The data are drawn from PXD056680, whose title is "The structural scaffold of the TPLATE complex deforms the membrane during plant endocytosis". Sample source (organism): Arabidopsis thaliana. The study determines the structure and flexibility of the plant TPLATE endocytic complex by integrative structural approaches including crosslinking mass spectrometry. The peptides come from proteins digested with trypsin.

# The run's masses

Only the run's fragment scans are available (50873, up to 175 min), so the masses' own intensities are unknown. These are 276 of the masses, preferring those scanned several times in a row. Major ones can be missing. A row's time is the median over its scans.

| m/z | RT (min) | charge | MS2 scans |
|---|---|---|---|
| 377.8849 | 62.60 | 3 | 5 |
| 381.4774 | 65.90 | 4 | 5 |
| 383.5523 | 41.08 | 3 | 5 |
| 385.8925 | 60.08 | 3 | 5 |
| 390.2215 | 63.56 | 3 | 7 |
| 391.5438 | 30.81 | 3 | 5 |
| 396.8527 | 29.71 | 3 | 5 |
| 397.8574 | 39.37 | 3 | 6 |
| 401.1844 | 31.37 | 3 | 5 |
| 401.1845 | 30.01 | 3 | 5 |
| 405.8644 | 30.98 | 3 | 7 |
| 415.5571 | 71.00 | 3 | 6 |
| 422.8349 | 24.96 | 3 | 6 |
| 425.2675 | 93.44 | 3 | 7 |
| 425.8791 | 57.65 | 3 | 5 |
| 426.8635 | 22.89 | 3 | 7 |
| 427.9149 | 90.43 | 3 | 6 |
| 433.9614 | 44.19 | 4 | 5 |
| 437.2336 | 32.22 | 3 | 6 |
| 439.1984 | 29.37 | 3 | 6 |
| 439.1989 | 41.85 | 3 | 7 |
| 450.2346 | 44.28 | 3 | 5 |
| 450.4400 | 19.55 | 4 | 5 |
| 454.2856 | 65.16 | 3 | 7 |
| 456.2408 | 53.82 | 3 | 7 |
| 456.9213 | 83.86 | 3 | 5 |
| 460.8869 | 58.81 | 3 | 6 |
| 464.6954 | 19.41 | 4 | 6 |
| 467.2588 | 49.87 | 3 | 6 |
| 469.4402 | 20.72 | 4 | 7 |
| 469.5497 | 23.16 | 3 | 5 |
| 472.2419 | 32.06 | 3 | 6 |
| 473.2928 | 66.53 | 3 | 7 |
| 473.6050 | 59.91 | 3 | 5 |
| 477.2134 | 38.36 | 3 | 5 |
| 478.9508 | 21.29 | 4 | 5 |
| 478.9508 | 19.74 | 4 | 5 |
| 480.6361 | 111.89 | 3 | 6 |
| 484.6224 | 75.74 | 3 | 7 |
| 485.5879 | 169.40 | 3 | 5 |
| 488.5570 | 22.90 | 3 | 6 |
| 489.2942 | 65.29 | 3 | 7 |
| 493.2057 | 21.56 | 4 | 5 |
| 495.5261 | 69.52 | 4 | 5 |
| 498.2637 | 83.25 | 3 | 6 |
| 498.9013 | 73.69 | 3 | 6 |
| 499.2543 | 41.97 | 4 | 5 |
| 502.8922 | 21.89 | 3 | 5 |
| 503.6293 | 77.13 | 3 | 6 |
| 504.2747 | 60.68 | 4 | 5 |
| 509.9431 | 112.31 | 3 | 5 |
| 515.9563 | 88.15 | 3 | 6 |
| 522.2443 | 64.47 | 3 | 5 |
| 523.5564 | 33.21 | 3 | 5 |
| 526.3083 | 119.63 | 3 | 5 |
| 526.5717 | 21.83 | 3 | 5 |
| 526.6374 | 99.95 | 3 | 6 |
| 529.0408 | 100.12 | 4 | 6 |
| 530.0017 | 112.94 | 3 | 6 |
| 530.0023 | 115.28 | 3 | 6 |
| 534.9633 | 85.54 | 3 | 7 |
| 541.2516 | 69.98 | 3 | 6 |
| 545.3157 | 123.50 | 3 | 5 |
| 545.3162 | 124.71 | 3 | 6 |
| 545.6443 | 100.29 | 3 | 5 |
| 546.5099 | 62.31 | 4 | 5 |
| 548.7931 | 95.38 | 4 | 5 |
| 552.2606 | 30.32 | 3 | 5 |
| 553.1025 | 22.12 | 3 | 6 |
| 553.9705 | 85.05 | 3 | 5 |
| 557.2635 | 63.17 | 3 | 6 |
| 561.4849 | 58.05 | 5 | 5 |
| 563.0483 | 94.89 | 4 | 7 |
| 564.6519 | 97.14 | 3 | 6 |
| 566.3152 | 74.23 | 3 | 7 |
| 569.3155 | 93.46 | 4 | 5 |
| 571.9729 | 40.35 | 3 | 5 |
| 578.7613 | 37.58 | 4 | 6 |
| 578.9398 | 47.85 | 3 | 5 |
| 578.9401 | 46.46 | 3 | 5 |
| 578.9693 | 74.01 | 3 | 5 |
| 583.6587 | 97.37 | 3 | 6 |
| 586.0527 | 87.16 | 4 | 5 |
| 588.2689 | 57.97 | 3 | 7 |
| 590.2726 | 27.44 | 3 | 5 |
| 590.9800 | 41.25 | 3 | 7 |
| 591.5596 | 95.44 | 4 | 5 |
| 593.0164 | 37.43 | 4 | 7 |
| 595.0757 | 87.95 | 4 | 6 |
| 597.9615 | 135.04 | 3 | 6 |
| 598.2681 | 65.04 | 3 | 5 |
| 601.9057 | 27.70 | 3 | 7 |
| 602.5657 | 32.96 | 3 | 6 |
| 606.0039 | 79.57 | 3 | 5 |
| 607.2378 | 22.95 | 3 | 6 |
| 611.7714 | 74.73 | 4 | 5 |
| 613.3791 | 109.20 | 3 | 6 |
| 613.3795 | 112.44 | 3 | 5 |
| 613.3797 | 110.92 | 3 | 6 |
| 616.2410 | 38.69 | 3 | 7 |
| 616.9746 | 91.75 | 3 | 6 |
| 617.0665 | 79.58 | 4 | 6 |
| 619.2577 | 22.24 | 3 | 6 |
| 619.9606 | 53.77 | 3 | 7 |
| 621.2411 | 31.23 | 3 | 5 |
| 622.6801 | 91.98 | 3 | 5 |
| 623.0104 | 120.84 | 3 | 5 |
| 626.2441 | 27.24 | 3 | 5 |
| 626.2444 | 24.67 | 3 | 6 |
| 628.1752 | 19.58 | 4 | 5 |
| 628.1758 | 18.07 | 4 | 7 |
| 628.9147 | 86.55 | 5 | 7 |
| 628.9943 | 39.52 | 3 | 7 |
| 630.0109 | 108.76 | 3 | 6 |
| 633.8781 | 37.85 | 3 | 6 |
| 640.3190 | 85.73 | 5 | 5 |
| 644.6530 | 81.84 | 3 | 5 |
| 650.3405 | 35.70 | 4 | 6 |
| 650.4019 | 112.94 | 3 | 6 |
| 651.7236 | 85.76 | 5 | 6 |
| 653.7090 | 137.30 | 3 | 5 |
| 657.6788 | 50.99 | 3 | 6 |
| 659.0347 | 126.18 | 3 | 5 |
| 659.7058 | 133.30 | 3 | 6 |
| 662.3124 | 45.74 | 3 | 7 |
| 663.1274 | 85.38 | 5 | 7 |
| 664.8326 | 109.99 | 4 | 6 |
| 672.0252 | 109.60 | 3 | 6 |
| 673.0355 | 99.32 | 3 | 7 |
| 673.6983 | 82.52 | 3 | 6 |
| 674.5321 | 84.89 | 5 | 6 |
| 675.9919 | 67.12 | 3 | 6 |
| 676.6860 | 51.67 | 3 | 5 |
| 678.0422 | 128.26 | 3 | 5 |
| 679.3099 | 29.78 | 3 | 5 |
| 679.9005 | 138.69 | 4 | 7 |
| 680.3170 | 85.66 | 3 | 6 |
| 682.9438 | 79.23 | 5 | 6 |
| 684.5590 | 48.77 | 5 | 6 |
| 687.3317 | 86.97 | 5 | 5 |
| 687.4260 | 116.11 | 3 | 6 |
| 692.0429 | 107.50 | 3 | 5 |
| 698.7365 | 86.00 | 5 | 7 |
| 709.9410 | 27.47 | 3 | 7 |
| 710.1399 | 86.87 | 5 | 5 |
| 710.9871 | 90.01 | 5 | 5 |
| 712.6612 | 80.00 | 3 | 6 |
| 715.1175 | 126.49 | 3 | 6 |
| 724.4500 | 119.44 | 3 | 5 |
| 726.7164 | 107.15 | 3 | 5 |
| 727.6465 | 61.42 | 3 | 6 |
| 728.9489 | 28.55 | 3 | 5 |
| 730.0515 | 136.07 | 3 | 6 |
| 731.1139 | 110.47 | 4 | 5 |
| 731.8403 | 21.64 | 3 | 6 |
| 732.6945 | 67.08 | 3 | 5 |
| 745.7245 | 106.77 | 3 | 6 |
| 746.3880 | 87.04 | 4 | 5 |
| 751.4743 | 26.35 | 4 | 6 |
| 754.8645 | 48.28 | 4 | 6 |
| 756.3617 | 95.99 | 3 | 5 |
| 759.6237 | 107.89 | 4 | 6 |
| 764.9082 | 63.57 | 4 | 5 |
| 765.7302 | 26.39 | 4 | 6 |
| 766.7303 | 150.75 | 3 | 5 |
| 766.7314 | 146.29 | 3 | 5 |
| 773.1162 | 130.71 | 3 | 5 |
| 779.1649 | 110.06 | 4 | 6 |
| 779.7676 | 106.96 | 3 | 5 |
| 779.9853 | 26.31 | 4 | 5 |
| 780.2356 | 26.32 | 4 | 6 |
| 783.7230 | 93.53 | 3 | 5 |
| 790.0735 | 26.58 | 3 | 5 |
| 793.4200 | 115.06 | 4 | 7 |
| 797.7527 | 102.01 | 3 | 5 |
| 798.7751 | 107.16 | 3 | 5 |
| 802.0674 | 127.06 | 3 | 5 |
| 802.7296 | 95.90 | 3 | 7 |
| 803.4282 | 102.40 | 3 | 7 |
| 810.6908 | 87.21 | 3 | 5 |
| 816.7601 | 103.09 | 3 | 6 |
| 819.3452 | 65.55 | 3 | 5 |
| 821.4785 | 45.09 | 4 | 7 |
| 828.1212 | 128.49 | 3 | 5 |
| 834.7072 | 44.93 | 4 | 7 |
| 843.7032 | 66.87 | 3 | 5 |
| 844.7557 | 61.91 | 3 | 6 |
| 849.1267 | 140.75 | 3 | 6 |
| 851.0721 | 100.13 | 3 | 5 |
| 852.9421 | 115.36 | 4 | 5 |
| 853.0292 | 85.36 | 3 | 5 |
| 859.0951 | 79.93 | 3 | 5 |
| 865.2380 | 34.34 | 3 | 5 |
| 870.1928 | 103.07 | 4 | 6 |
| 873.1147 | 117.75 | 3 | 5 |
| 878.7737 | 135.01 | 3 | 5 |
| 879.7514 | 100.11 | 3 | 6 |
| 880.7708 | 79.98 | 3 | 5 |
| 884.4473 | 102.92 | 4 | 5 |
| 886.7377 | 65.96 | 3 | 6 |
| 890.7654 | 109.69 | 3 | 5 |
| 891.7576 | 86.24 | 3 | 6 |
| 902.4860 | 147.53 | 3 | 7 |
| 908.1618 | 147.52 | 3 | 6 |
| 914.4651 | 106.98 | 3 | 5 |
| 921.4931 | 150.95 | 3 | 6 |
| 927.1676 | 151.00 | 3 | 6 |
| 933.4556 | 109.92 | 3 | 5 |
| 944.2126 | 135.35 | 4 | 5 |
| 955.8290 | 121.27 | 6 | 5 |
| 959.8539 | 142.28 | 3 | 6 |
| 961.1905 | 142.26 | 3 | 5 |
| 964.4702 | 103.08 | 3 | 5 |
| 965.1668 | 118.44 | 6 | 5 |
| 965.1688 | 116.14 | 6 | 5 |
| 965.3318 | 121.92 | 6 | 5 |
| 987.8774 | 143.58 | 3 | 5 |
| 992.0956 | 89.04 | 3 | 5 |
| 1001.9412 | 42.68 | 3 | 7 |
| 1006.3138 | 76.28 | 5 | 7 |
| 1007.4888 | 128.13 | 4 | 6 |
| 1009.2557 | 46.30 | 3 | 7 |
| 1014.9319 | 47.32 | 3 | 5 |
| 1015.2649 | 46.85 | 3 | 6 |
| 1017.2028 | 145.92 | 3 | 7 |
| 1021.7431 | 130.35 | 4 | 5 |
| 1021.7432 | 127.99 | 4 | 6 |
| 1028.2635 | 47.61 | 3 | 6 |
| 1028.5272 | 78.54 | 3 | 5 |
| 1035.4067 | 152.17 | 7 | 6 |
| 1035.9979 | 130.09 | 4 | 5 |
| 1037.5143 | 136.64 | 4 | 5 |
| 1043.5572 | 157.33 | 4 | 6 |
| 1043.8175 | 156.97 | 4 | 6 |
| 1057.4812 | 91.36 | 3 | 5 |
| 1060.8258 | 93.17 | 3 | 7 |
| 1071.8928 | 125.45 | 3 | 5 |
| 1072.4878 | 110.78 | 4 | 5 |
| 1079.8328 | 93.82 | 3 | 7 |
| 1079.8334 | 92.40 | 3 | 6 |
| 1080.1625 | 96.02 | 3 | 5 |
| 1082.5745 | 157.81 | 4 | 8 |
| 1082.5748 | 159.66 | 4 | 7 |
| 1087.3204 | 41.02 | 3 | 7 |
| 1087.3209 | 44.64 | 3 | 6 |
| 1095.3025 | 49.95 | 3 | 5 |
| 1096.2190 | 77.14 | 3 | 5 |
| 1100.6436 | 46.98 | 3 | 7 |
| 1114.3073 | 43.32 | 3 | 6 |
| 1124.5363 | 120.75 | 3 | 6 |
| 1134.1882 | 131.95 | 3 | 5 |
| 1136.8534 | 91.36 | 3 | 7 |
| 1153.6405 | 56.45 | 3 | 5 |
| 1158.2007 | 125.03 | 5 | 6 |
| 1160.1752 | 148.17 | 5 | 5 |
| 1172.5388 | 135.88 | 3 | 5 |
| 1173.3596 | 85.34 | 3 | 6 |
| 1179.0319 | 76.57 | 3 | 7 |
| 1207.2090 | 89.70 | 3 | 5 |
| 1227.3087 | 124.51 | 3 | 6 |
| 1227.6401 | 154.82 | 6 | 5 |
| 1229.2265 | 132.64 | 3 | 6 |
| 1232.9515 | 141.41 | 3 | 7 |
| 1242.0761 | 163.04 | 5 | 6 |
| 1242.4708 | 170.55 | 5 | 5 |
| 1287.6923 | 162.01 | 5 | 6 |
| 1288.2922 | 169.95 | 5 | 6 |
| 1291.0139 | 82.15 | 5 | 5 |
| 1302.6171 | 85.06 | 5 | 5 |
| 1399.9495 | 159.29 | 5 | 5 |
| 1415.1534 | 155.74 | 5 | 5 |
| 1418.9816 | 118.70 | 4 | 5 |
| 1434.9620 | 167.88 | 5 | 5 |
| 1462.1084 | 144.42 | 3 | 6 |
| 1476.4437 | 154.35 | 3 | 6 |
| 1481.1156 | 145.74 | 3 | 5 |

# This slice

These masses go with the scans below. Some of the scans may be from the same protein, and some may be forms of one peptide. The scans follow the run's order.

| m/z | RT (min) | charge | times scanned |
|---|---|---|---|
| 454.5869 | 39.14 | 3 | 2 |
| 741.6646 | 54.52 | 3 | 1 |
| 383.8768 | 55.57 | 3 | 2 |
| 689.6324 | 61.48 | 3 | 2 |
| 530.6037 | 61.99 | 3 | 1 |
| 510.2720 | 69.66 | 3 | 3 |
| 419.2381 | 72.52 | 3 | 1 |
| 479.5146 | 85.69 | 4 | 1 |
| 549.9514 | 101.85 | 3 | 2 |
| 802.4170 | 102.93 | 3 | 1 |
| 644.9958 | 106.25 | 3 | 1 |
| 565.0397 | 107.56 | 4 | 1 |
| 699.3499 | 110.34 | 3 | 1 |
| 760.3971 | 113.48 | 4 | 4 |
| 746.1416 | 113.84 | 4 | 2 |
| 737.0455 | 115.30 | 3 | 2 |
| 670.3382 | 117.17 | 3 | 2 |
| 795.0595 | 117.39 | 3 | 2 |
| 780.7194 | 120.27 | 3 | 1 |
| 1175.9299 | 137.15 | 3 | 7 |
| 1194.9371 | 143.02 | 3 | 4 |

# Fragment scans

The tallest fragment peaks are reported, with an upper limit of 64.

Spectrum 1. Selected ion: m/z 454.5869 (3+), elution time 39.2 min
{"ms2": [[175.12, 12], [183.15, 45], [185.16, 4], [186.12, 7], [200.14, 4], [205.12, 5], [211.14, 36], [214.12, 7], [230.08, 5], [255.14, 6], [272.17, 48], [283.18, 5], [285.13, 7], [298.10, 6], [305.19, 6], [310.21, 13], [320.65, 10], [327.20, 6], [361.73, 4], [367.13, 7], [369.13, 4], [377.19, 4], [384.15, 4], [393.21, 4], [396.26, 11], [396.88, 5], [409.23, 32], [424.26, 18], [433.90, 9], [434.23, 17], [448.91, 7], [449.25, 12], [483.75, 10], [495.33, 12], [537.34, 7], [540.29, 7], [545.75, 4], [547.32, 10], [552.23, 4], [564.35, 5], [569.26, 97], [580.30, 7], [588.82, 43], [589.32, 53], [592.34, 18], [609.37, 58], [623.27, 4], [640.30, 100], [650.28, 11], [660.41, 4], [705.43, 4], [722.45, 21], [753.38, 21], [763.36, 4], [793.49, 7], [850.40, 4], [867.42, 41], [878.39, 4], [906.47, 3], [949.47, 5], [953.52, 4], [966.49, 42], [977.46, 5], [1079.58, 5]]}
Explained peaks: y5 at 640.30, y4 at 569.26, b5 at 609.37, y10++ isotope at 589.32, y2 at 272.17, PI-CO internal at 183.15, y10++ at 588.82, y8 at 966.49, y7 at 867.42, PI internal at 211.14, y3 at 409.23, y6 at 753.38, b6 at 722.45, b5-NH3 at 592.34, PIVN internal at 424.26, PIV internal at 310.21, y1 at 175.12, b4 at 495.33, b3 at 396.26, y8++ at 483.75, y5++ at 320.65, b7 at 793.49, PIVNI internal at 537.34, y10-NH3++ at 580.30, y9++ at 540.29, b1 at 186.12, VN internal at 214.12, parent-NH3+++ at 448.91, y4++ at 285.13, y2-NH3 at 255.14, IVN internal at 327.20, b5++ at 305.19, C[Carbamidomethyl]H internal at 298.10, b2 at 283.18, y9 at 1079.58, y3++ at 205.12, y8-NH3 at 949.47, y5-NH3 at 623.27, b6++ at 361.73, AC[Carbamidomethyl]H internal at 369.13, y6++ at 377.19, y4-NH3 at 552.23, y7-NH3 at 850.40, b6-NH3 at 705.43, b8 at 953.52
ID: [Carbamidomethyl]-KPIVNIAC[Carbamidomethyl]HPR
Probability: 0.70
Lower-ranked matches: K[Carbamidomethyl]PIVNIAC[Carbamidomethyl]HPR (0.20)

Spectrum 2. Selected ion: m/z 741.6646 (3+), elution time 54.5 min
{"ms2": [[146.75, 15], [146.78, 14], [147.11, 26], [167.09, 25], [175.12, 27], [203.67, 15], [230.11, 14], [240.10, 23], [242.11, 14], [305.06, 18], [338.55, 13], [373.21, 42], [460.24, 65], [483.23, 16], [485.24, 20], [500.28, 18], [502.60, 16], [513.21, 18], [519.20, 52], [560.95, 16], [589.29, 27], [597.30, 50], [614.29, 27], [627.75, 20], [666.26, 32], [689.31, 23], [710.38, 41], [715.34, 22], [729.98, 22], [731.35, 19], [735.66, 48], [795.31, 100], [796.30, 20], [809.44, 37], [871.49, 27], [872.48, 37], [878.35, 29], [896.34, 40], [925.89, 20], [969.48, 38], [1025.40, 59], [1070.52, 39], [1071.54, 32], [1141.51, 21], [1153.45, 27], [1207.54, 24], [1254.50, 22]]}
Explained peaks: b6 at 795.31, y4 at 460.24, b8 at 1025.40, b4 at 519.20, y5 at 597.30, parent-H2O+++ at 735.66, y3 at 373.21, y6 at 710.38, b7 at 896.34, y9 at 1070.52, y8 at 969.48, y7 at 809.44, b5 at 666.26, b7-H2O at 878.35, b9 at 1153.45, y1 at 147.11, b10 at 1254.50, y8++ at 485.24, b15++ at 925.89, b10++ at 627.75, b8++ at 513.21, QT internal at 230.11
ID: RSC[Carbamidomethyl]DFETEQTC[Carbamidomethyl]VLHSPEK
Probability: 0.99

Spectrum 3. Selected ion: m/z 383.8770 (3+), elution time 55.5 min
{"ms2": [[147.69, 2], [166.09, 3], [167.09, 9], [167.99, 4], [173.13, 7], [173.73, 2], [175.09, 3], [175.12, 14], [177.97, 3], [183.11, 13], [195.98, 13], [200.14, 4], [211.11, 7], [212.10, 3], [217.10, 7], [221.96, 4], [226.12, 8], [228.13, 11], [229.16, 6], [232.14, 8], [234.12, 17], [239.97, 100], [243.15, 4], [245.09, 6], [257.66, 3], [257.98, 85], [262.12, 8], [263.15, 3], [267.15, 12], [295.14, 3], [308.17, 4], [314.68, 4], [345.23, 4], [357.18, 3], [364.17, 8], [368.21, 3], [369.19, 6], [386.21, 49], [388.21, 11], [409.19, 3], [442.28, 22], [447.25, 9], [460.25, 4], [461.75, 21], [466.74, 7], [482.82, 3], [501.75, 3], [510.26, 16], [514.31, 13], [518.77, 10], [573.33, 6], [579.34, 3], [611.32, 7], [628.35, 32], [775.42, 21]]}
Explained peaks: y3 at 386.21, y5 at 628.35, y6 at 775.42, y7++ at 461.75, y8-NH3++ at 510.26, y1 at 175.12, y4 at 514.31, b2 at 228.13, y6++ at 388.21, y8++ at 518.77, b2-NH3 at 211.11, y5-NH3 at 611.32, y3-NH3 at 369.19, y5++ at 314.68, a2 at 200.14, y4++ at 257.66, NFF internal at 409.19, y3-H2O at 368.21
ID: LNFFNKPNR
Probability: 0.99

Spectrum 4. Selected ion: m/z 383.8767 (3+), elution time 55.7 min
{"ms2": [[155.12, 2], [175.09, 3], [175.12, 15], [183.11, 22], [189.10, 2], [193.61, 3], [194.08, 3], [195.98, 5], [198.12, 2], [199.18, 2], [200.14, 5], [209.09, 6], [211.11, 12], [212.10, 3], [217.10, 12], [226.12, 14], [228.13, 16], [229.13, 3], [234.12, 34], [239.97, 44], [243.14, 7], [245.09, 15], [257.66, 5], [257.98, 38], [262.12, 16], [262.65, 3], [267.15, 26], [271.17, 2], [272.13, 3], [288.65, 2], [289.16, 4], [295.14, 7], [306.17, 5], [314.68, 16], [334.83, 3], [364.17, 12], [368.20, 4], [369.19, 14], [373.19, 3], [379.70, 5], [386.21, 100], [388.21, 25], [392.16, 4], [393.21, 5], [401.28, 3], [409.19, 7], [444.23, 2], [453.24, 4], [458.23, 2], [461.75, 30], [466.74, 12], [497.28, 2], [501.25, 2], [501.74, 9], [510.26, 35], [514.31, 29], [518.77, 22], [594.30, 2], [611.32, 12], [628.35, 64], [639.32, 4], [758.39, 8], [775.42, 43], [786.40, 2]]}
The same precursor as scan 3 and at about the same time. Shared peaks include scan 3's y4, y4++, y5, y5++, y6, y6++, y7++ and y8++.
Explained peaks: y3 at 386.21, y5 at 628.35, y6 at 775.42, y8-NH3++ at 510.26, NF-CO internal at 234.12, y7++ at 461.75, y4 at 514.31, FF-CO internal at 267.15, y6++ at 388.21, y8++ at 518.77, b2 at 228.13, NF internal at 262.12, y5++ at 314.68, y1 at 175.12, y3-NH3 at 369.19, y5-NH3 at 611.32, b2-NH3 at 211.11, y6-NH3 at 758.39, NK internal at 243.14, NFF internal at 409.19, FF internal at 295.14, y6-NH3++ at 379.70, y4++ at 257.66, a2 at 200.14, y5-NH3++ at 306.17, y3-H2O at 368.20, y2 at 289.16, y7-NH3++ at 453.24, y2-NH3 at 272.13, y3++ at 193.61, PN internal at 212.10, y4-NH3 at 497.28
ID: LNFFNKPNR
Probability: 0.99

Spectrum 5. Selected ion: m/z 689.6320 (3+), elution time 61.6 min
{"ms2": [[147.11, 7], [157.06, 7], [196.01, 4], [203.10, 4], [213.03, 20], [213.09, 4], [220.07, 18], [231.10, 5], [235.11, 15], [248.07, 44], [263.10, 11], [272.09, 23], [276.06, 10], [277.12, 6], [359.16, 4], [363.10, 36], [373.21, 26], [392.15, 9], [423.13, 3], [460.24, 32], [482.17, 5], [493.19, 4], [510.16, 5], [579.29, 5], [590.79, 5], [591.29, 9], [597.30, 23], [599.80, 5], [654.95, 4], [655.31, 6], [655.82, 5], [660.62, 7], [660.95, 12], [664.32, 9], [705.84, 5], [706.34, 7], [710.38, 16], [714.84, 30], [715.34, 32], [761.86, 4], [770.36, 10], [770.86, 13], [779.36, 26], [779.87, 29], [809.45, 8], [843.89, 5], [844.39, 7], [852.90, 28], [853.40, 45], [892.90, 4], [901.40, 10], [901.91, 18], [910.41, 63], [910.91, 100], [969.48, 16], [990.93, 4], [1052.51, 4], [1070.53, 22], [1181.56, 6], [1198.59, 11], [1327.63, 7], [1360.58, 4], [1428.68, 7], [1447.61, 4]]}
Against scan 2, this peptide measures about 156.10 Da lighter. The peaks in common include that scan's y1, y3, y4, y5, y6, y7, y8 and y9. Shifted by that mass: scan 2's b4 to 363.10 (b3 here), b5 to 510.16 (b4 here).
Explained peaks: y15++ isotope at 910.91, y15++ at 910.41, y14++ isotope at 853.40, b2 at 248.07, b3 at 363.10, y12++ isotope at 715.34, y4 at 460.24, y12++ at 714.84, y13++ isotope at 779.87, y14++ at 852.90, y3 at 373.21, y13++ at 779.36, y5 at 597.30, y9 at 1070.53, y15-H2O++ isotope at 901.91, a2 at 220.07, y6 at 710.38, y8 at 969.48, DF-CO internal at 235.11, y13-H2O++ isotope at 770.86, y16+++ isotope at 660.95, y10 at 1198.59, DF internal at 263.10, y13-H2O++ at 770.36, y15-H2O++ at 901.40, C[Carbamidomethyl]D internal at 276.06, y11++ at 664.32, y10-NH3++ at 591.29, DFE internal at 392.15, y7 at 809.45, y12-NH3++ at 706.34, y12 at 1428.68, y14-H2O++ isotope at 844.39, y11 at 1327.63, y1 at 147.11, y16+++ at 660.62, y10-NH3 at 1181.56, FE internal at 277.12, y5-H2O at 579.29, y12-H2O++ at 705.84, a4 at 482.17, y10++ at 599.80, b4 at 510.16, y10-H2O++ at 590.79, y14-H2O++ at 843.89, ET internal at 231.10, ET-H2O internal at 213.09, TEQ internal at 359.16, DFET internal at 493.19, ET-CO internal at 203.10, C[Carbamidomethyl]DF internal at 423.13
ID: SC[Carbamidomethyl]DFETEQTC[Carbamidomethyl]VLHSPEK
Probability: 0.99

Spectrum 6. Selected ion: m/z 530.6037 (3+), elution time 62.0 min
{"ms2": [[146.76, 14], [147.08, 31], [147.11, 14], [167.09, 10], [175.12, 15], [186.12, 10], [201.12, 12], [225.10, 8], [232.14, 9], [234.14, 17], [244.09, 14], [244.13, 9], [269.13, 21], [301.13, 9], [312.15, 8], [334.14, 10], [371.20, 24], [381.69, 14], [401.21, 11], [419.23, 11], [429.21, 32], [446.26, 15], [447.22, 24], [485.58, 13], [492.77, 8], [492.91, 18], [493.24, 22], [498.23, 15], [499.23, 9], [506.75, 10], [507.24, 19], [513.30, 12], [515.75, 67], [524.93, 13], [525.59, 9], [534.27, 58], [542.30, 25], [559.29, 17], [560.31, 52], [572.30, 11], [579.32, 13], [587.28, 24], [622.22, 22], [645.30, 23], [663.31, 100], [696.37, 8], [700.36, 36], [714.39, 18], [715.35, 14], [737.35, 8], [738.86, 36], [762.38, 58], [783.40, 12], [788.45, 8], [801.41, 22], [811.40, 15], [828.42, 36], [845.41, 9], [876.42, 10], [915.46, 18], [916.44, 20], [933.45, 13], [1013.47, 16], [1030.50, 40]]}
Explained peaks: y5 at 663.31, y9++ at 515.75, y4 at 534.27, y6 at 762.38, b5 at 560.31, y9 at 1030.50, b8 at 828.42, y13++ at 738.86, b4-H2O at 429.21, b5-H2O at 542.30, y3 at 371.20, b4 at 447.22, y5-H2O at 645.30, y13+++ isotope at 493.24, PGN internal at 269.13, y9-NH3++ at 507.24, b7 at 714.39, y13+++ at 492.91, y2 at 234.14, y9-NH3 at 1013.47, b8-NH3 at 811.40, y1 at 147.11, y6++ at 381.69, parent-NH3+++ at 524.93, y10++ at 572.30, a4 at 419.23, y7 at 876.42, y9-H2O++ at 506.75, YTS[Dehydrated] internal at 334.14, YH internal at 301.13, b7-H2O at 696.37, HS internal at 225.10
ID: LYTS[Dehydrated]IPGNVEYHSK
Probability: 0.45
Lower-ranked matches: LYT[Dehydrated]SIPGNVEYHSK (0.45)

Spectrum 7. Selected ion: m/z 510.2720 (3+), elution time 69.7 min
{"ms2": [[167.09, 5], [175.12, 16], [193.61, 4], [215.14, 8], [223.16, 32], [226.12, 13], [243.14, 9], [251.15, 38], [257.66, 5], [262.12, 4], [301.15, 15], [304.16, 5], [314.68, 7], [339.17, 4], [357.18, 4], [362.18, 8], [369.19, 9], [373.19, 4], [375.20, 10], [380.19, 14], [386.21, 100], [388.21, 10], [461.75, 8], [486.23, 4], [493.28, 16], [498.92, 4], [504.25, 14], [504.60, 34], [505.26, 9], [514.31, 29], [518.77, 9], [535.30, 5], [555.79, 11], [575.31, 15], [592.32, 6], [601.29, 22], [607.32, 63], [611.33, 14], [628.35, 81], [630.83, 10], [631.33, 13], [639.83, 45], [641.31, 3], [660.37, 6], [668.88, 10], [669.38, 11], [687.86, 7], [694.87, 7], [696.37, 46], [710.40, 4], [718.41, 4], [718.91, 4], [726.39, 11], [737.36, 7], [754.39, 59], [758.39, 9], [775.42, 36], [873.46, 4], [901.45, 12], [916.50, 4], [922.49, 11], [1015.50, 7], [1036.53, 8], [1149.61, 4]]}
Against scan 3, the neutral mass is about 379.18 Da heavier. Recurring here: that scan's y4, y4++, y5, y5++, y6, y6++, y7++ and y8++. Shifted by that mass: that scan's b2 to 607.32 (b5 here).
Explained peaks: y3 at 386.21, y5 at 628.35, b5 at 607.32, b6 at 754.39, y11++ at 696.37, y10++ at 639.83, b2 at 251.15, y6 at 775.42, parent-NH3+++ at 504.60, a2 at 223.16, y4 at 514.31, y1 at 175.12, b4 at 493.28, y9++ at 575.31, y5-NH3 at 611.33, ELNF internal at 504.25, b3 at 380.19, y10-H2O++ isotope at 631.33, b7 at 901.45, a6 at 726.39, y7 at 922.49, y10-H2O++ at 630.83, LNF internal at 375.20, y6++ at 388.21, y8++ at 518.77, y3-NH3 at 369.19, y6-NH3 at 758.39, y7++ at 461.75, b3-H2O at 362.18, y8 at 1036.53, b6-NH3 at 737.36, b8 at 1015.50, y11-NH3++ at 687.86, y5++ at 314.68, b5++ at 304.16, y4++ at 257.66, NF internal at 262.12, ELN-H2O internal at 339.17, y3++ at 193.61, y9 at 1149.61, ELN internal at 357.18, a7 at 873.46
ID: HLELNFFNKPNR
Probability: 0.99

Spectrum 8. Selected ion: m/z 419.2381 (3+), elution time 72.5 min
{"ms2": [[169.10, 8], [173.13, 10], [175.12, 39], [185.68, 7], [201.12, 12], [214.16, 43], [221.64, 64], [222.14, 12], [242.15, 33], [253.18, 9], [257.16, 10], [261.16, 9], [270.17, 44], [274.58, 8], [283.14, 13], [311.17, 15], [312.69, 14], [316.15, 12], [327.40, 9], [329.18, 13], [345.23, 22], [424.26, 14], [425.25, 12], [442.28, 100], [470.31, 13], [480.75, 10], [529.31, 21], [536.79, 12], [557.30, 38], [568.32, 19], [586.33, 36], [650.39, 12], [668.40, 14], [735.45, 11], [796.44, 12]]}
Explained peaks: y4 at 442.28, y4++ at 221.64, a2 at 214.16, y1 at 175.12, b5 at 557.30, y6 at 586.33, b2 at 242.15, y3 at 345.23, y5 at 529.31, y6-H2O at 568.32, b3-H2O at 311.17, b4-H2O at 424.26, b3 at 329.18, SID internal at 316.15, y8-H2O at 796.44, SI internal at 201.12, y4-NH3 at 425.25, SI-CO internal at 173.13, y2-NH3 at 257.16, PA internal at 169.10
ID: [Carbamidomethyl]-IASIDIGSPAVR
Probability: 0.75
Lower-ranked matches: none of these (0.25)

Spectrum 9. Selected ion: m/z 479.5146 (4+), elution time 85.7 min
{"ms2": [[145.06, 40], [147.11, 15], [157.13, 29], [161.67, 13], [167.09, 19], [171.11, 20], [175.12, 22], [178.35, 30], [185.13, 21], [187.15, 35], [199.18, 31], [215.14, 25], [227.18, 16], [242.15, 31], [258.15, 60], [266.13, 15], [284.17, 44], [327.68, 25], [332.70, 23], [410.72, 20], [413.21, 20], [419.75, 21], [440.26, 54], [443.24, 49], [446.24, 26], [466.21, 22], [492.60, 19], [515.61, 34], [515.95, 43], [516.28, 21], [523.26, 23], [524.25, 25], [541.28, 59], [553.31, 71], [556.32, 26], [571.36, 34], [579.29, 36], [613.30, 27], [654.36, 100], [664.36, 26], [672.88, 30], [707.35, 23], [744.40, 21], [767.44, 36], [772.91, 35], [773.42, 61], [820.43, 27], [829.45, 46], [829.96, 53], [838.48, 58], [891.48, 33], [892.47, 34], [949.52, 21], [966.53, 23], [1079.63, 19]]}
Explained peaks: y5 at 654.36, y14+++ at 553.31, b3 at 258.15, y4 at 541.28, y7 at 838.48, y2 at 284.17, y13+++ isotope at 515.95, b2 at 145.06, y6 at 767.44, y13++ at 772.91, y13+++ at 515.61, QL internal at 242.15, IL-CO internal at 199.18, y11++ at 672.88, LA-CO internal at 157.13, y11-NH3++ at 664.36, y5++ at 327.68, y4-NH3 at 524.25, y8 at 966.53, y4-H2O at 523.26, AEHQ internal at 466.21, y7++ at 419.75, b9 at 949.52, LA internal at 185.13, GI internal at 171.11, y9 at 1079.63, IL internal at 227.18, HQ internal at 266.13, y1 at 147.11
ID: SGILAEHQLQALLQEHK
Probability: 0.99

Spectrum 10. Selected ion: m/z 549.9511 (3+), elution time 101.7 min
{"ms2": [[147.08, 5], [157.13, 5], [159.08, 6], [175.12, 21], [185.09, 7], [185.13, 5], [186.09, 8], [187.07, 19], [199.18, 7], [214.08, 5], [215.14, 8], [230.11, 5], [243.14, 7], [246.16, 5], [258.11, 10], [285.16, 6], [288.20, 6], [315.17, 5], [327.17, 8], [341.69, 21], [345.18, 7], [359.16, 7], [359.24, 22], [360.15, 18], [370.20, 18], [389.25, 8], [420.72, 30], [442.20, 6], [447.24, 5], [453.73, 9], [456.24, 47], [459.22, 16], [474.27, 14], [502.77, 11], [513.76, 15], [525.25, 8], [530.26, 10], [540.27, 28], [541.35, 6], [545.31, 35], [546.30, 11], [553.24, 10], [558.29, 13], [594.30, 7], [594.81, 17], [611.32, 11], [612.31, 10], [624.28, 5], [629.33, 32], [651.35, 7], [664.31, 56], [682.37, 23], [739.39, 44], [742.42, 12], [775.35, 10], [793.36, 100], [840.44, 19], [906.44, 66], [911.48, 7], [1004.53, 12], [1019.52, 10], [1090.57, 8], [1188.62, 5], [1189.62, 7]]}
Explained peaks: y6 at 793.36, y7 at 906.44, y5 at 664.31, b7 at 629.33, y1 at 175.12, b4 at 360.15, b5 at 459.22, b6 at 558.29, b8 at 742.42, b7-H2O at 611.32, b7-NH3 at 612.31, y8 at 1019.52, y6-H2O at 775.35, y7++ at 453.73, y3 at 389.25, TI internal at 215.14, y9 at 1090.57, NA internal at 186.09, y10 at 1189.62, LE internal at 243.14, NAV internal at 285.16, y2 at 288.20, b5-NH3 at 442.20, AI-CO internal at 157.13, a2 at 147.08, AI internal at 185.13
ID: SSNAVVAILEDC[Carbamidomethyl]TIR
Probability: 0.99

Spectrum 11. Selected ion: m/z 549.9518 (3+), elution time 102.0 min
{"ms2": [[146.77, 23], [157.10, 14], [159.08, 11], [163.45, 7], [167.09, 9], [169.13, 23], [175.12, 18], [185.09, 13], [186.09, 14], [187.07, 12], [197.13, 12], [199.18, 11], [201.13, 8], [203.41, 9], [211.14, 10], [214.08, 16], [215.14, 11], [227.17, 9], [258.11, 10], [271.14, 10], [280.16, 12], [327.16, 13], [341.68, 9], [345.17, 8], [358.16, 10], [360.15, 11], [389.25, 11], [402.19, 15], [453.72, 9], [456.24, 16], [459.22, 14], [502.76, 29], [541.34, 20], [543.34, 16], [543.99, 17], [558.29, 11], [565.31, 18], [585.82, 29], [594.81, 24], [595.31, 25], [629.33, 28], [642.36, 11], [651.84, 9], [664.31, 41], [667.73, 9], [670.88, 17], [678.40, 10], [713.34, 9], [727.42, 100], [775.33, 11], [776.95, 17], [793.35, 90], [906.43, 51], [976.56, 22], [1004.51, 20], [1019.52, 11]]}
Same precursor as scan 10 and at about the same time. The peaks in common include scan 10's b7, y1, y3, y5, y6, y7, y7++ and y8.
Explained peaks: y6 at 793.35, y7 at 906.43, y5 at 664.31, b7 at 629.33, y10++ at 595.31, y1 at 175.12, b5 at 459.22, b4 at 360.15, y6-H2O at 775.33, b6 at 558.29, y8 at 1019.52, y3 at 389.25, LED internal at 358.16, y7++ at 453.72
ID: SSNAVVAILEDC[Carbamidomethyl]TIR
Probability: 0.99

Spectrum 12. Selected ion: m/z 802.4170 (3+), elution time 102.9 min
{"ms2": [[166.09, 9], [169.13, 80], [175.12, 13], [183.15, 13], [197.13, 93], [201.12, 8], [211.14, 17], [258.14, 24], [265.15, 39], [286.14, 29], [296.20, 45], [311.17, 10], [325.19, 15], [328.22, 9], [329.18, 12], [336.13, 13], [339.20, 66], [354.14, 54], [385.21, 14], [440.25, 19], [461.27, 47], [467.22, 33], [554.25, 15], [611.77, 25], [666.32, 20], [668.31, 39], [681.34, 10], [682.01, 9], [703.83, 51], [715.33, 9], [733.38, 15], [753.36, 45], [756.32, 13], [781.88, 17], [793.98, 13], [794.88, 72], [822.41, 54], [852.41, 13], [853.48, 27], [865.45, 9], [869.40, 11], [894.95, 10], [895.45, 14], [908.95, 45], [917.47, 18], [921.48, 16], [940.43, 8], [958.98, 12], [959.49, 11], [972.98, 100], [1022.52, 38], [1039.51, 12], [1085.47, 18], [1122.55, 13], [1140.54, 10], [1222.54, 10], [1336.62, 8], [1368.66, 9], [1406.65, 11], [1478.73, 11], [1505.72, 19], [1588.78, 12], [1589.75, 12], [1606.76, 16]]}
Explained peaks: b18++ at 972.98, PV internal at 197.13, PV-CO internal at 169.13, b15-H2O++ at 794.88, PLQ internal at 339.20, b3 at 354.14, b13++ at 703.83, y4 at 461.27, b14++ at 753.36, PVV internal at 296.20, b17++ at 908.95, y2 at 265.15, b12++ at 668.31, b4 at 467.22, b11++ at 611.77, TPLQ internal at 440.25, b14 at 1505.72, b10 at 1085.47, PL internal at 211.14, b15 at 1606.76, b5 at 554.25, QPV internal at 325.19, PL-CO internal at 183.15, b7 at 756.32, b16++ at 852.41, b3-H2O at 336.13, b13 at 1406.65, b11 at 1222.54, y1 at 166.09, IS internal at 201.12
ID: SEHISSDTEVHLAVTPLQPVVF
Probability: 0.99

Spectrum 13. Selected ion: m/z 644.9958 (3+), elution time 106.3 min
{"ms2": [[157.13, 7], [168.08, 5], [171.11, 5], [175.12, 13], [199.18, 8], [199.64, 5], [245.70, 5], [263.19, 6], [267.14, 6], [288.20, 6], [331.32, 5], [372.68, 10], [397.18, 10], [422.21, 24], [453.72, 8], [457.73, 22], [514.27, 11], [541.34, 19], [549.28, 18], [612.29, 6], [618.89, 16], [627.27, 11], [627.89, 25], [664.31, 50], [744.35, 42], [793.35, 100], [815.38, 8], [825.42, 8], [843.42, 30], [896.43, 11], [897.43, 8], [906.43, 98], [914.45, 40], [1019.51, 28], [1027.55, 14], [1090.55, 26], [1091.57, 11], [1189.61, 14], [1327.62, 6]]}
Relative to scan 11, this peptide measures about 285.13 Da heavier. Shared peaks include that scan's y1, y5, y6, y7, y7++ and y8. Shifted by that mass: that scan's b5 to 744.35 (b8 here), b6 to 843.42 (b9 here), b7 to 914.45 (b10 here).
Explained peaks: y6 at 793.35, y7 at 906.43, y5 at 664.31, b8 at 744.35, b10 at 914.45, b9 at 843.42, y8 at 1019.51, y9 at 1090.55, y4 at 549.28, b11 at 1027.55, y10 at 1189.61, y1 at 175.12, b10-H2O at 896.43, b7-H2O at 627.27, y6++ at 397.18, y7++ at 453.72, b10-NH3 at 897.43, b9-H2O at 825.42, y2 at 288.20, AV internal at 171.11
ID: SPTSSNAVVAILEDC[Carbamidomethyl]TIR
Probability: 0.98

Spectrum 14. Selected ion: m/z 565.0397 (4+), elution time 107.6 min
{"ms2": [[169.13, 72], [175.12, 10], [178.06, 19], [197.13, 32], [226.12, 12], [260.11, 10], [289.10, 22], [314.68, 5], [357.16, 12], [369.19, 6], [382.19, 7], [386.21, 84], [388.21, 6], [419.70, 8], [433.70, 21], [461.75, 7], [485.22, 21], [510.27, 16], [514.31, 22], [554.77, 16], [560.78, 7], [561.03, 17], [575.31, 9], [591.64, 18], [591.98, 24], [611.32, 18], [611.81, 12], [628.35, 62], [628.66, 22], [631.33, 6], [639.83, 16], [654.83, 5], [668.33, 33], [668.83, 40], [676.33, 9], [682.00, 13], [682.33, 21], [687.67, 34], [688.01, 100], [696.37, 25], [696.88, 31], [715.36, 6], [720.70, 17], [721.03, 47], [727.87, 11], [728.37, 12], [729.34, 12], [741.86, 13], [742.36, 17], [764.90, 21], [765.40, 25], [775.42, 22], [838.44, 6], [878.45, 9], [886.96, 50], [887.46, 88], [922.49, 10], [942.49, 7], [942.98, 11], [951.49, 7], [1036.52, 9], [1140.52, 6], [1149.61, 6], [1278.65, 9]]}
Relative to scan 7, this peptide measures about 728.34 Da heavier. The peaks in common include scan 7's y6++, y7, y7++, y8, y9, y9++, y10++ and y11++. Shifted by that mass, divided by the ion's charge: scan 7's b5++ to 668.33 (b11++ here).
Explained peaks: y14++ isotope at 887.46, y3 at 386.21, a2 at 169.13, y5 at 628.35, y14++ at 886.96, b11++ isotope at 668.83, y16+++ at 687.67, b11++ at 668.33, b2 at 197.13, y11++ isotope at 696.88, y12++ isotope at 765.40, y11++ at 696.37, y14+++ isotope at 591.98, y6 at 775.42, C[Carbamidomethyl]Q internal at 289.10, y4 at 514.31, b4 at 485.22, b7++ at 433.70, y12++ at 764.90, y14+++ at 591.64, parent-NH3++++ isotope at 561.03, b12++ isotope at 742.36, y17+++ at 720.70, b9++ at 554.77, y10++ at 639.83, y12+++ at 510.27, b12++ at 741.86, b3 at 357.16, b6 at 729.34, QP internal at 226.12, y15-NH3++ isotope at 942.98, y1 at 175.12, VC[Carbamidomethyl] internal at 260.11, y7 at 922.49, y9++ at 575.31, y14-NH3++ at 878.45, y10 at 1278.65, y8 at 1036.52, y15-NH3++ at 942.49, parent-NH3++++ at 560.78, y7++ at 461.75, PFH internal at 382.19, y3-NH3 at 369.19, y9 at 1149.61, y13++ at 838.44, y6++ at 388.21, y5++ at 314.68
ID: PVC[Carbamidomethyl]QPFHLELNFFNKPNR
Probability: 0.99

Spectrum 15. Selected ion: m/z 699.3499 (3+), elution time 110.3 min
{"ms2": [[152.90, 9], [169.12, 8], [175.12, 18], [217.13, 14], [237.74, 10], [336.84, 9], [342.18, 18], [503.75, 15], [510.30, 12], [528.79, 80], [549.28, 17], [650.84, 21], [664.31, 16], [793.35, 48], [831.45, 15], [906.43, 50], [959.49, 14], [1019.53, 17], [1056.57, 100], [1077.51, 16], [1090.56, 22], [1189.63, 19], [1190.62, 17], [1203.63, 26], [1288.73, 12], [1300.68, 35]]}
Relative to scan 13, this peptide measures about 163.06 Da heavier. Shared peaks include scan 13's y1, y4, y5, y6, y7, y8, y9 and y10. Shifted by that mass: that scan's b10 to 1077.51 (b11 here), b11 to 1190.62 (b12 here).
Explained peaks: y7 at 906.43, y6 at 793.35, y9 at 1090.56, y10 at 1189.63, y1 at 175.12, y8 at 1019.53, b12 at 1190.62, y4 at 549.28, b11 at 1077.51, y5 at 664.31
ID: YSPTSSNAVVAILEDC[Carbamidomethyl]TIR
Probability: 0.90

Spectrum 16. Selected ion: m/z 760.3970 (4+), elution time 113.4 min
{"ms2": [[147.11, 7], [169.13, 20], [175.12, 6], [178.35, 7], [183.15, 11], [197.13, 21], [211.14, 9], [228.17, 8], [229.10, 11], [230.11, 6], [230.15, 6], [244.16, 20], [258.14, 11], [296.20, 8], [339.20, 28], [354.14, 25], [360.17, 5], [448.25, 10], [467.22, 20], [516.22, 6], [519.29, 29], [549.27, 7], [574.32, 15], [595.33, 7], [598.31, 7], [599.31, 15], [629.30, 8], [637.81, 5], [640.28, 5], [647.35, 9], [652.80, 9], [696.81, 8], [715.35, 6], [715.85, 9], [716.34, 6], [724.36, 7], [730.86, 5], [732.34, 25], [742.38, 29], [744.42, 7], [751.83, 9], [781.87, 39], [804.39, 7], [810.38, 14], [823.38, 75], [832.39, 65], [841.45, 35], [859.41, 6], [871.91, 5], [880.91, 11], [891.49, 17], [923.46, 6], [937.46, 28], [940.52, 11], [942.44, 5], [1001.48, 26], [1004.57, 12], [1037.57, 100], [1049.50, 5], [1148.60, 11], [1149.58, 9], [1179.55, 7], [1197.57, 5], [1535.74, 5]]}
Explained peaks: y9 at 1037.57, b15-H2O++ at 823.38, b15++ at 832.39, b14++ at 781.87, y7 at 841.45, y9++ at 519.29, y6 at 742.38, PLQ internal at 339.20, b17++ at 937.46, b18++ at 1001.48, b13++ at 732.34, b3 at 354.14, PV internal at 197.13, y2 at 244.16, PV-CO internal at 169.13, b4 at 467.22, PL-CO internal at 183.15, y8 at 940.52, b16++ at 880.91, y10-NH3 at 1148.60, y4 at 448.25, PL internal at 211.14, PVVFFG internal at 647.35, PVV internal at 296.20, b12++ at 696.81, y5 at 595.33, y1 at 147.11, b11++ at 640.28, b16-H2O++ at 871.91
ID: SEHISSDTEVH[Carbamidomethyl]LAVTPLQPVVFFGFPK
Probability: 0.55
Lower-ranked matches: SEHISSDTE[Carbamidomethyl]VHLAVTPLQPVVFFGFPK (0.10); SEHISSD[Carbamidomethyl]TEVHLAVTPLQPVVFFGFPK (0.05); none of these (0.30)

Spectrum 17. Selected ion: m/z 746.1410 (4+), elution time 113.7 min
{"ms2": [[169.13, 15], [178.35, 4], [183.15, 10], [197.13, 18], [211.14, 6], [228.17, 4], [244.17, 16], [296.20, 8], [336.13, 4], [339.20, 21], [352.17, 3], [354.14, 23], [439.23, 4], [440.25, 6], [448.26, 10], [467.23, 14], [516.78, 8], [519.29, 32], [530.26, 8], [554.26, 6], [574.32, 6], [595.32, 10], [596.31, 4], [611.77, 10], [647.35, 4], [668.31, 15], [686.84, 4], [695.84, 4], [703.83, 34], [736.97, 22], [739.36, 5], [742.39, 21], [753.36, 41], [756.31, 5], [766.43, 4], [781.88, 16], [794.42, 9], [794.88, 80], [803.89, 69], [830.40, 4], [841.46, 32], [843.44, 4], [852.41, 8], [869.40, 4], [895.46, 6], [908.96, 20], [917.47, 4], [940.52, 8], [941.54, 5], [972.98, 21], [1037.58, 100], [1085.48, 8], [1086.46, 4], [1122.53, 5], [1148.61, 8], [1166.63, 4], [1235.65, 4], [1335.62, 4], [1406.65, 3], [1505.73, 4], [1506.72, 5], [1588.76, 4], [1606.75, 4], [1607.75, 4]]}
Against scan 12, this peptide measures about 576.31 Da heavier. Shared peaks include scan 12's b12++, b13, b13++, b14, b14++, b16++, b17++ and b18++. Shifted by that mass: scan 12's y1 to 742.39 (y6 here), y2 to 841.46 (y7 here), y4 to 1037.58 (y9 here).
Explained peaks: y9 at 1037.58, b15-H2O++ at 794.88, b15++ at 803.89, b14++ at 753.36, b13++ at 703.83, y7 at 841.46, y9++ at 519.29, b3 at 354.14, y6 at 742.39, PLQ internal at 339.20, b18++ at 972.98, b17++ at 908.96, PV internal at 197.13, y2 at 244.17, b12++ at 668.31, PV-CO internal at 169.13, b4 at 467.23, b11++ at 611.77, PL-CO internal at 183.15, y5 at 595.32, y4 at 448.26, b10 at 1085.48, b16++ at 852.41, PVV internal at 296.20, y10-NH3 at 1148.61, PL internal at 211.14, b7 at 756.31, b14 isotope at 1506.72, b14 at 1505.73, b12 at 1335.62, b15-H2O at 1588.76, b3-H2O at 336.13, a4 at 439.23, FFG internal at 352.17, b13 at 1406.65
ID: SEHISSDTEVHLAVTPLQPVVFFGFPK
Probability: 0.99

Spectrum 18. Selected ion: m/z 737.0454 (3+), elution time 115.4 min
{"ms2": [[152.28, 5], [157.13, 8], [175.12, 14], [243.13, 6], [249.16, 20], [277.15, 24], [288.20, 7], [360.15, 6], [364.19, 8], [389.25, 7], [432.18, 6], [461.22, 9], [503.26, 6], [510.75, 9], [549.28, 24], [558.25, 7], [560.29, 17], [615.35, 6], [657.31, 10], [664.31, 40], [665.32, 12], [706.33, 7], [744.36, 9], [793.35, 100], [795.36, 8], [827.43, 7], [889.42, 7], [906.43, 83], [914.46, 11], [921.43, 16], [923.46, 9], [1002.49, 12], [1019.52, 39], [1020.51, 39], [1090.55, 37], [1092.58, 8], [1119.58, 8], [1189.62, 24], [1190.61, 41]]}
Against scan 15, this peptide measures about 113.09 Da heavier. Shared peaks include scan 15's y1, y4, y5, y6, y7, y8, y9 and y10. Moved by the same mass: scan 15's b11 to 1190.61 (b12 here).
Explained peaks: y6 at 793.35, y7 at 906.43, b12 at 1190.61, y5 at 664.31, y8 at 1019.52, b10 at 1020.51, y9 at 1090.55, b2 at 277.15, y4 at 549.28, y10 at 1189.62, a2 at 249.16, b9 at 921.43, y1 at 175.12, b10-H2O at 1002.49, y17-H2O++ at 914.46, b3 at 364.19, b11 at 1119.58, y2 at 288.20, PTSSNA internal at 558.25, y7-NH3 at 889.42, y3 at 389.25, LE internal at 243.13, SSNA internal at 360.15
ID: LYSPTSSNAVVAILEDC[Carbamidomethyl]TIR
Probability: 0.99

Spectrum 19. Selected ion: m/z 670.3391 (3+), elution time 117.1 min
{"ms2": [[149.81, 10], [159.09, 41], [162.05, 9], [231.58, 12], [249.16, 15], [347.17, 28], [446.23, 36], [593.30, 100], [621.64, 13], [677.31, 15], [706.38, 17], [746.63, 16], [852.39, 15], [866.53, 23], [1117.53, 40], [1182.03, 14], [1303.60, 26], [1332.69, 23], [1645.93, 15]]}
Explained peaks: y5 at 593.30, W immonium at 159.09, b10 at 1117.53, y4 at 446.23, y3 at 347.17, b11 at 1303.60, y11 at 1332.69, y6 at 706.38, b6 at 677.31
ID: SSFAFHPTLEWIFVGDR
Probability: 0.90

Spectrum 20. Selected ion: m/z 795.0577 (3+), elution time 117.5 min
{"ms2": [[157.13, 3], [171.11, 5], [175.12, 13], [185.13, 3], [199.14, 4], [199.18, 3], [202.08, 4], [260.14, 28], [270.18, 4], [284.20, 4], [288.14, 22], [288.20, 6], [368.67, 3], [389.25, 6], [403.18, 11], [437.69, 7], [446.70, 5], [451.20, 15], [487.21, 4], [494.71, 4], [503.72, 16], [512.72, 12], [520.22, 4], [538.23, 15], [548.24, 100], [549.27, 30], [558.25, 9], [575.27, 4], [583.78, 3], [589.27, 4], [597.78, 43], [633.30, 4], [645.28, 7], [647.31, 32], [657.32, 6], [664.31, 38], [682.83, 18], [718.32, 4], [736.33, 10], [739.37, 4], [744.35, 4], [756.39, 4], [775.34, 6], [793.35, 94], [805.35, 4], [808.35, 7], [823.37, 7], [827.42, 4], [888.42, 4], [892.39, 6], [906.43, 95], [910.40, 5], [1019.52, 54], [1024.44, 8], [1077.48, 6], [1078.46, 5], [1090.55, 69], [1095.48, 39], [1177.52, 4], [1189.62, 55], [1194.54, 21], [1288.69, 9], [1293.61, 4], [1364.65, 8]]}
Explained peaks: none made
ID: unassigned

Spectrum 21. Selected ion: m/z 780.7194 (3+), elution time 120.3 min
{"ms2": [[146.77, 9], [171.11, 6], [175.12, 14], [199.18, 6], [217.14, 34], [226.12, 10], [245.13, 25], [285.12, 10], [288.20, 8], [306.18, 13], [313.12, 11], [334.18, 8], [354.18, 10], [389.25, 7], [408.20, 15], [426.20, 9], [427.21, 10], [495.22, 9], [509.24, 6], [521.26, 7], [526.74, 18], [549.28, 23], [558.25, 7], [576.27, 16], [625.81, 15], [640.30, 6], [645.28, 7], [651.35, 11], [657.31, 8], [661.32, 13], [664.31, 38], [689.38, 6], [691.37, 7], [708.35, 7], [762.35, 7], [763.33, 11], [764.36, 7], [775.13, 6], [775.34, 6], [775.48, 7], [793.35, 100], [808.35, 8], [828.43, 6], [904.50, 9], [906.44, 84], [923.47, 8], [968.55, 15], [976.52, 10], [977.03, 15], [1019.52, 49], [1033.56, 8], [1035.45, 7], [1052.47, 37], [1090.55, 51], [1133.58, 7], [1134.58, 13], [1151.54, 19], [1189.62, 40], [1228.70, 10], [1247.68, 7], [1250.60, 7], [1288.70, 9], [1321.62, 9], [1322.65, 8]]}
Relative to scan 18, the neutral mass is about 131.02 Da heavier. Recurring here: that scan's y3, y4, y5, y6, y7, y8, y9 and y10. Shifted by that mass: that scan's b9 to 1052.47 (b10 here), b10 to 1151.54 (b11 here), b11 to 1250.60 (b12 here), b12 to 1321.62 (b13 here).
Explained peaks: y6 at 793.35, y7 at 906.44, y9 at 1090.55, y8 at 1019.52, y10 at 1189.62, y5 at 664.31, b10 at 1052.47, a2 at 217.14, b2 at 245.13, y4 at 549.28, b11 at 1151.54, b3 at 408.20, y1 at 175.12, b4 at 495.22, b13 at 1321.62, y11 at 1288.70, y2 at 288.20, y17++ at 923.47, PTSSNA internal at 558.25, b10-NH3 at 1035.45, b12 at 1250.60, b7-H2O at 762.35, y3 at 389.25, AV internal at 171.11, y6-H2O at 775.34
ID: MLYSPTSSNAVVAILEDC[Carbamidomethyl]TIR
Probability: 0.90

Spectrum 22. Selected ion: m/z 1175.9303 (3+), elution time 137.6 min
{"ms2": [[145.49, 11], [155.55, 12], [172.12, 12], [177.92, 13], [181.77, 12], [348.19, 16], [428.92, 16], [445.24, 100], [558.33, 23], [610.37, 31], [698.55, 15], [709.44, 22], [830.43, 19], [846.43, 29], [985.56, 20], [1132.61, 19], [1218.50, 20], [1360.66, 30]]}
Explained peaks: y4 at 445.24, b5 at 610.37, y12 at 1360.66, b15++ at 846.43, y5 at 558.33, b6 at 709.44, b8 at 985.56, b9 at 1132.61, y8 at 830.43, y3 at 348.19
ID: HLFLVVFEFSGATNEVVLYWENTGSQLPNSK
Probability: 0.90

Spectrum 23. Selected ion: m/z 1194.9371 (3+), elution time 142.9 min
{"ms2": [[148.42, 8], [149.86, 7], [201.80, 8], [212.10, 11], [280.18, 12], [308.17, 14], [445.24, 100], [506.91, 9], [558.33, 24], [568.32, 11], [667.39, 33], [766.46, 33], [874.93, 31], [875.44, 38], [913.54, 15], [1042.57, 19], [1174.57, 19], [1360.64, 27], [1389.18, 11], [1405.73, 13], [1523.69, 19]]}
Explained peaks: y4 at 445.24, b15++ isotope at 875.44, b5 at 667.39, b6 at 766.46, b15++ at 874.93, y12 at 1360.64, y5 at 558.33, b8 at 1042.57, y11 at 1174.57, y13 at 1523.69, b7 at 913.54, b2 at 308.17, a2 at 280.18, b4 at 568.32, PN internal at 212.10
ID: H[Carbamidomethyl]LFLVVFEFSGATNEVVLYWENTGSQLPNSK
Probability: 0.25
Lower-ranked matches: [Carbamidomethyl]-HLFLVVFEFSGATNEVVLYWENTGSQLPNSK (0.15); none of these (0.60)

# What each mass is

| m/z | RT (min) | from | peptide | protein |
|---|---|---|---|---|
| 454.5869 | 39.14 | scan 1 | [Carbamidomethyl]-KPIVNIAC[Carbamidomethyl]HPR (site uncertain) | Transducin/WD40 repeat-like superfamily protein (A0A654FHP1) |
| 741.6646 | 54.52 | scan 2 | RSC[Carbamidomethyl]DFETEQTC[Carbamidomethyl]VLHSPEK | Transducin/WD40 repeat-like superfamily protein (A0A654FHP1) |
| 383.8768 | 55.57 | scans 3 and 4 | LNFFNKPNR | Transducin/WD40 repeat-like superfamily protein (A0A654FHP1) |
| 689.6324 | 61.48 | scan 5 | SC[Carbamidomethyl]DFETEQTC[Carbamidomethyl]VLHSPEK | Transducin/WD40 repeat-like superfamily protein (A0A654FHP1) |
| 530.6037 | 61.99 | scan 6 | LYTS[Dehydrated]IPGNVEYHSK (site uncertain) | Transducin/WD40 repeat-like superfamily protein (A0A654FHP1) |
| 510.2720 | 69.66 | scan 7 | HLELNFFNKPNR | Transducin/WD40 repeat-like superfamily protein (A0A654FHP1) |
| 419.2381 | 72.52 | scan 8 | [Carbamidomethyl]-IASIDIGSPAVR (uncertain) | Transducin/WD40 repeat-like superfamily protein (A0A654FHP1), if the peptide is right |
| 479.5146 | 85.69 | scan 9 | SGILAEHQLQALLQEHK | Transducin/WD40 repeat-like superfamily protein (A0A654FHP1) |
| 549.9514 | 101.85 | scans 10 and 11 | SSNAVVAILEDC[Carbamidomethyl]TIR | Transducin/WD40 repeat-like superfamily protein (A0A654FHP1) |
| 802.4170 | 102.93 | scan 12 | SEHISSDTEVHLAVTPLQPVVF | Transducin/WD40 repeat-like superfamily protein (A0A654FHP1) |
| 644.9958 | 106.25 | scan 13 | SPTSSNAVVAILEDC[Carbamidomethyl]TIR | Transducin/WD40 repeat-like superfamily protein (A0A654FHP1) |
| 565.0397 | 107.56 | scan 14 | PVC[Carbamidomethyl]QPFHLELNFFNKPNR | Transducin/WD40 repeat-like superfamily protein (A0A654FHP1) |
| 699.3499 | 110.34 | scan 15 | YSPTSSNAVVAILEDC[Carbamidomethyl]TIR | Transducin/WD40 repeat-like superfamily protein (A0A654FHP1) |
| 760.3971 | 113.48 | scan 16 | SEHISSDTEVH[Carbamidomethyl]LAVTPLQPVVFFGFPK (uncertain) | Transducin/WD40 repeat-like superfamily protein (A0A654FHP1), if the peptide is right |
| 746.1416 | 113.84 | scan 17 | SEHISSDTEVHLAVTPLQPVVFFGFPK | Transducin/WD40 repeat-like superfamily protein (A0A654FHP1) |
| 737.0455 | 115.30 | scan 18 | LYSPTSSNAVVAILEDC[Carbamidomethyl]TIR | Transducin/WD40 repeat-like superfamily protein (A0A654FHP1) |
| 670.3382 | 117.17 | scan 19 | SSFAFHPTLEWIFVGDR | Transducin/WD40 repeat-like superfamily protein (A0A654FHP1) |
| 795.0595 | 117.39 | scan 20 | unknown | - |
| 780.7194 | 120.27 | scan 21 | MLYSPTSSNAVVAILEDC[Carbamidomethyl]TIR | Transducin/WD40 repeat-like superfamily protein (A0A654FHP1) |
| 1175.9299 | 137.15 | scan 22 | HLFLVVFEFSGATNEVVLYWENTGSQLPNSK | Transducin/WD40 repeat-like superfamily protein (A0A654FHP1) |
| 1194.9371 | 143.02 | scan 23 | H[Carbamidomethyl]LFLVVFEFSGATNEVVLYWENTGSQLPNSK (only a guess) | Transducin/WD40 repeat-like superfamily protein (A0A654FHP1), if the peptide is right |

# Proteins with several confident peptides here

- Scans 1, 2, 3, 4, 5, 6, 7, 9, 10, 11, 12, 13, 14, 15, 17, 18, 19, 21 and 22: 17 peptides of Transducin/WD40 repeat-like superfamily protein (AN1_LOCUS15418, A0A654FHP1). These scans cover residues 67-104, 106-132, 157-167, 206-222, 383-399, 448-465, 497-510 and 519-549 of its 1584 residues. Scans 8, 16 and 23 may belong here too.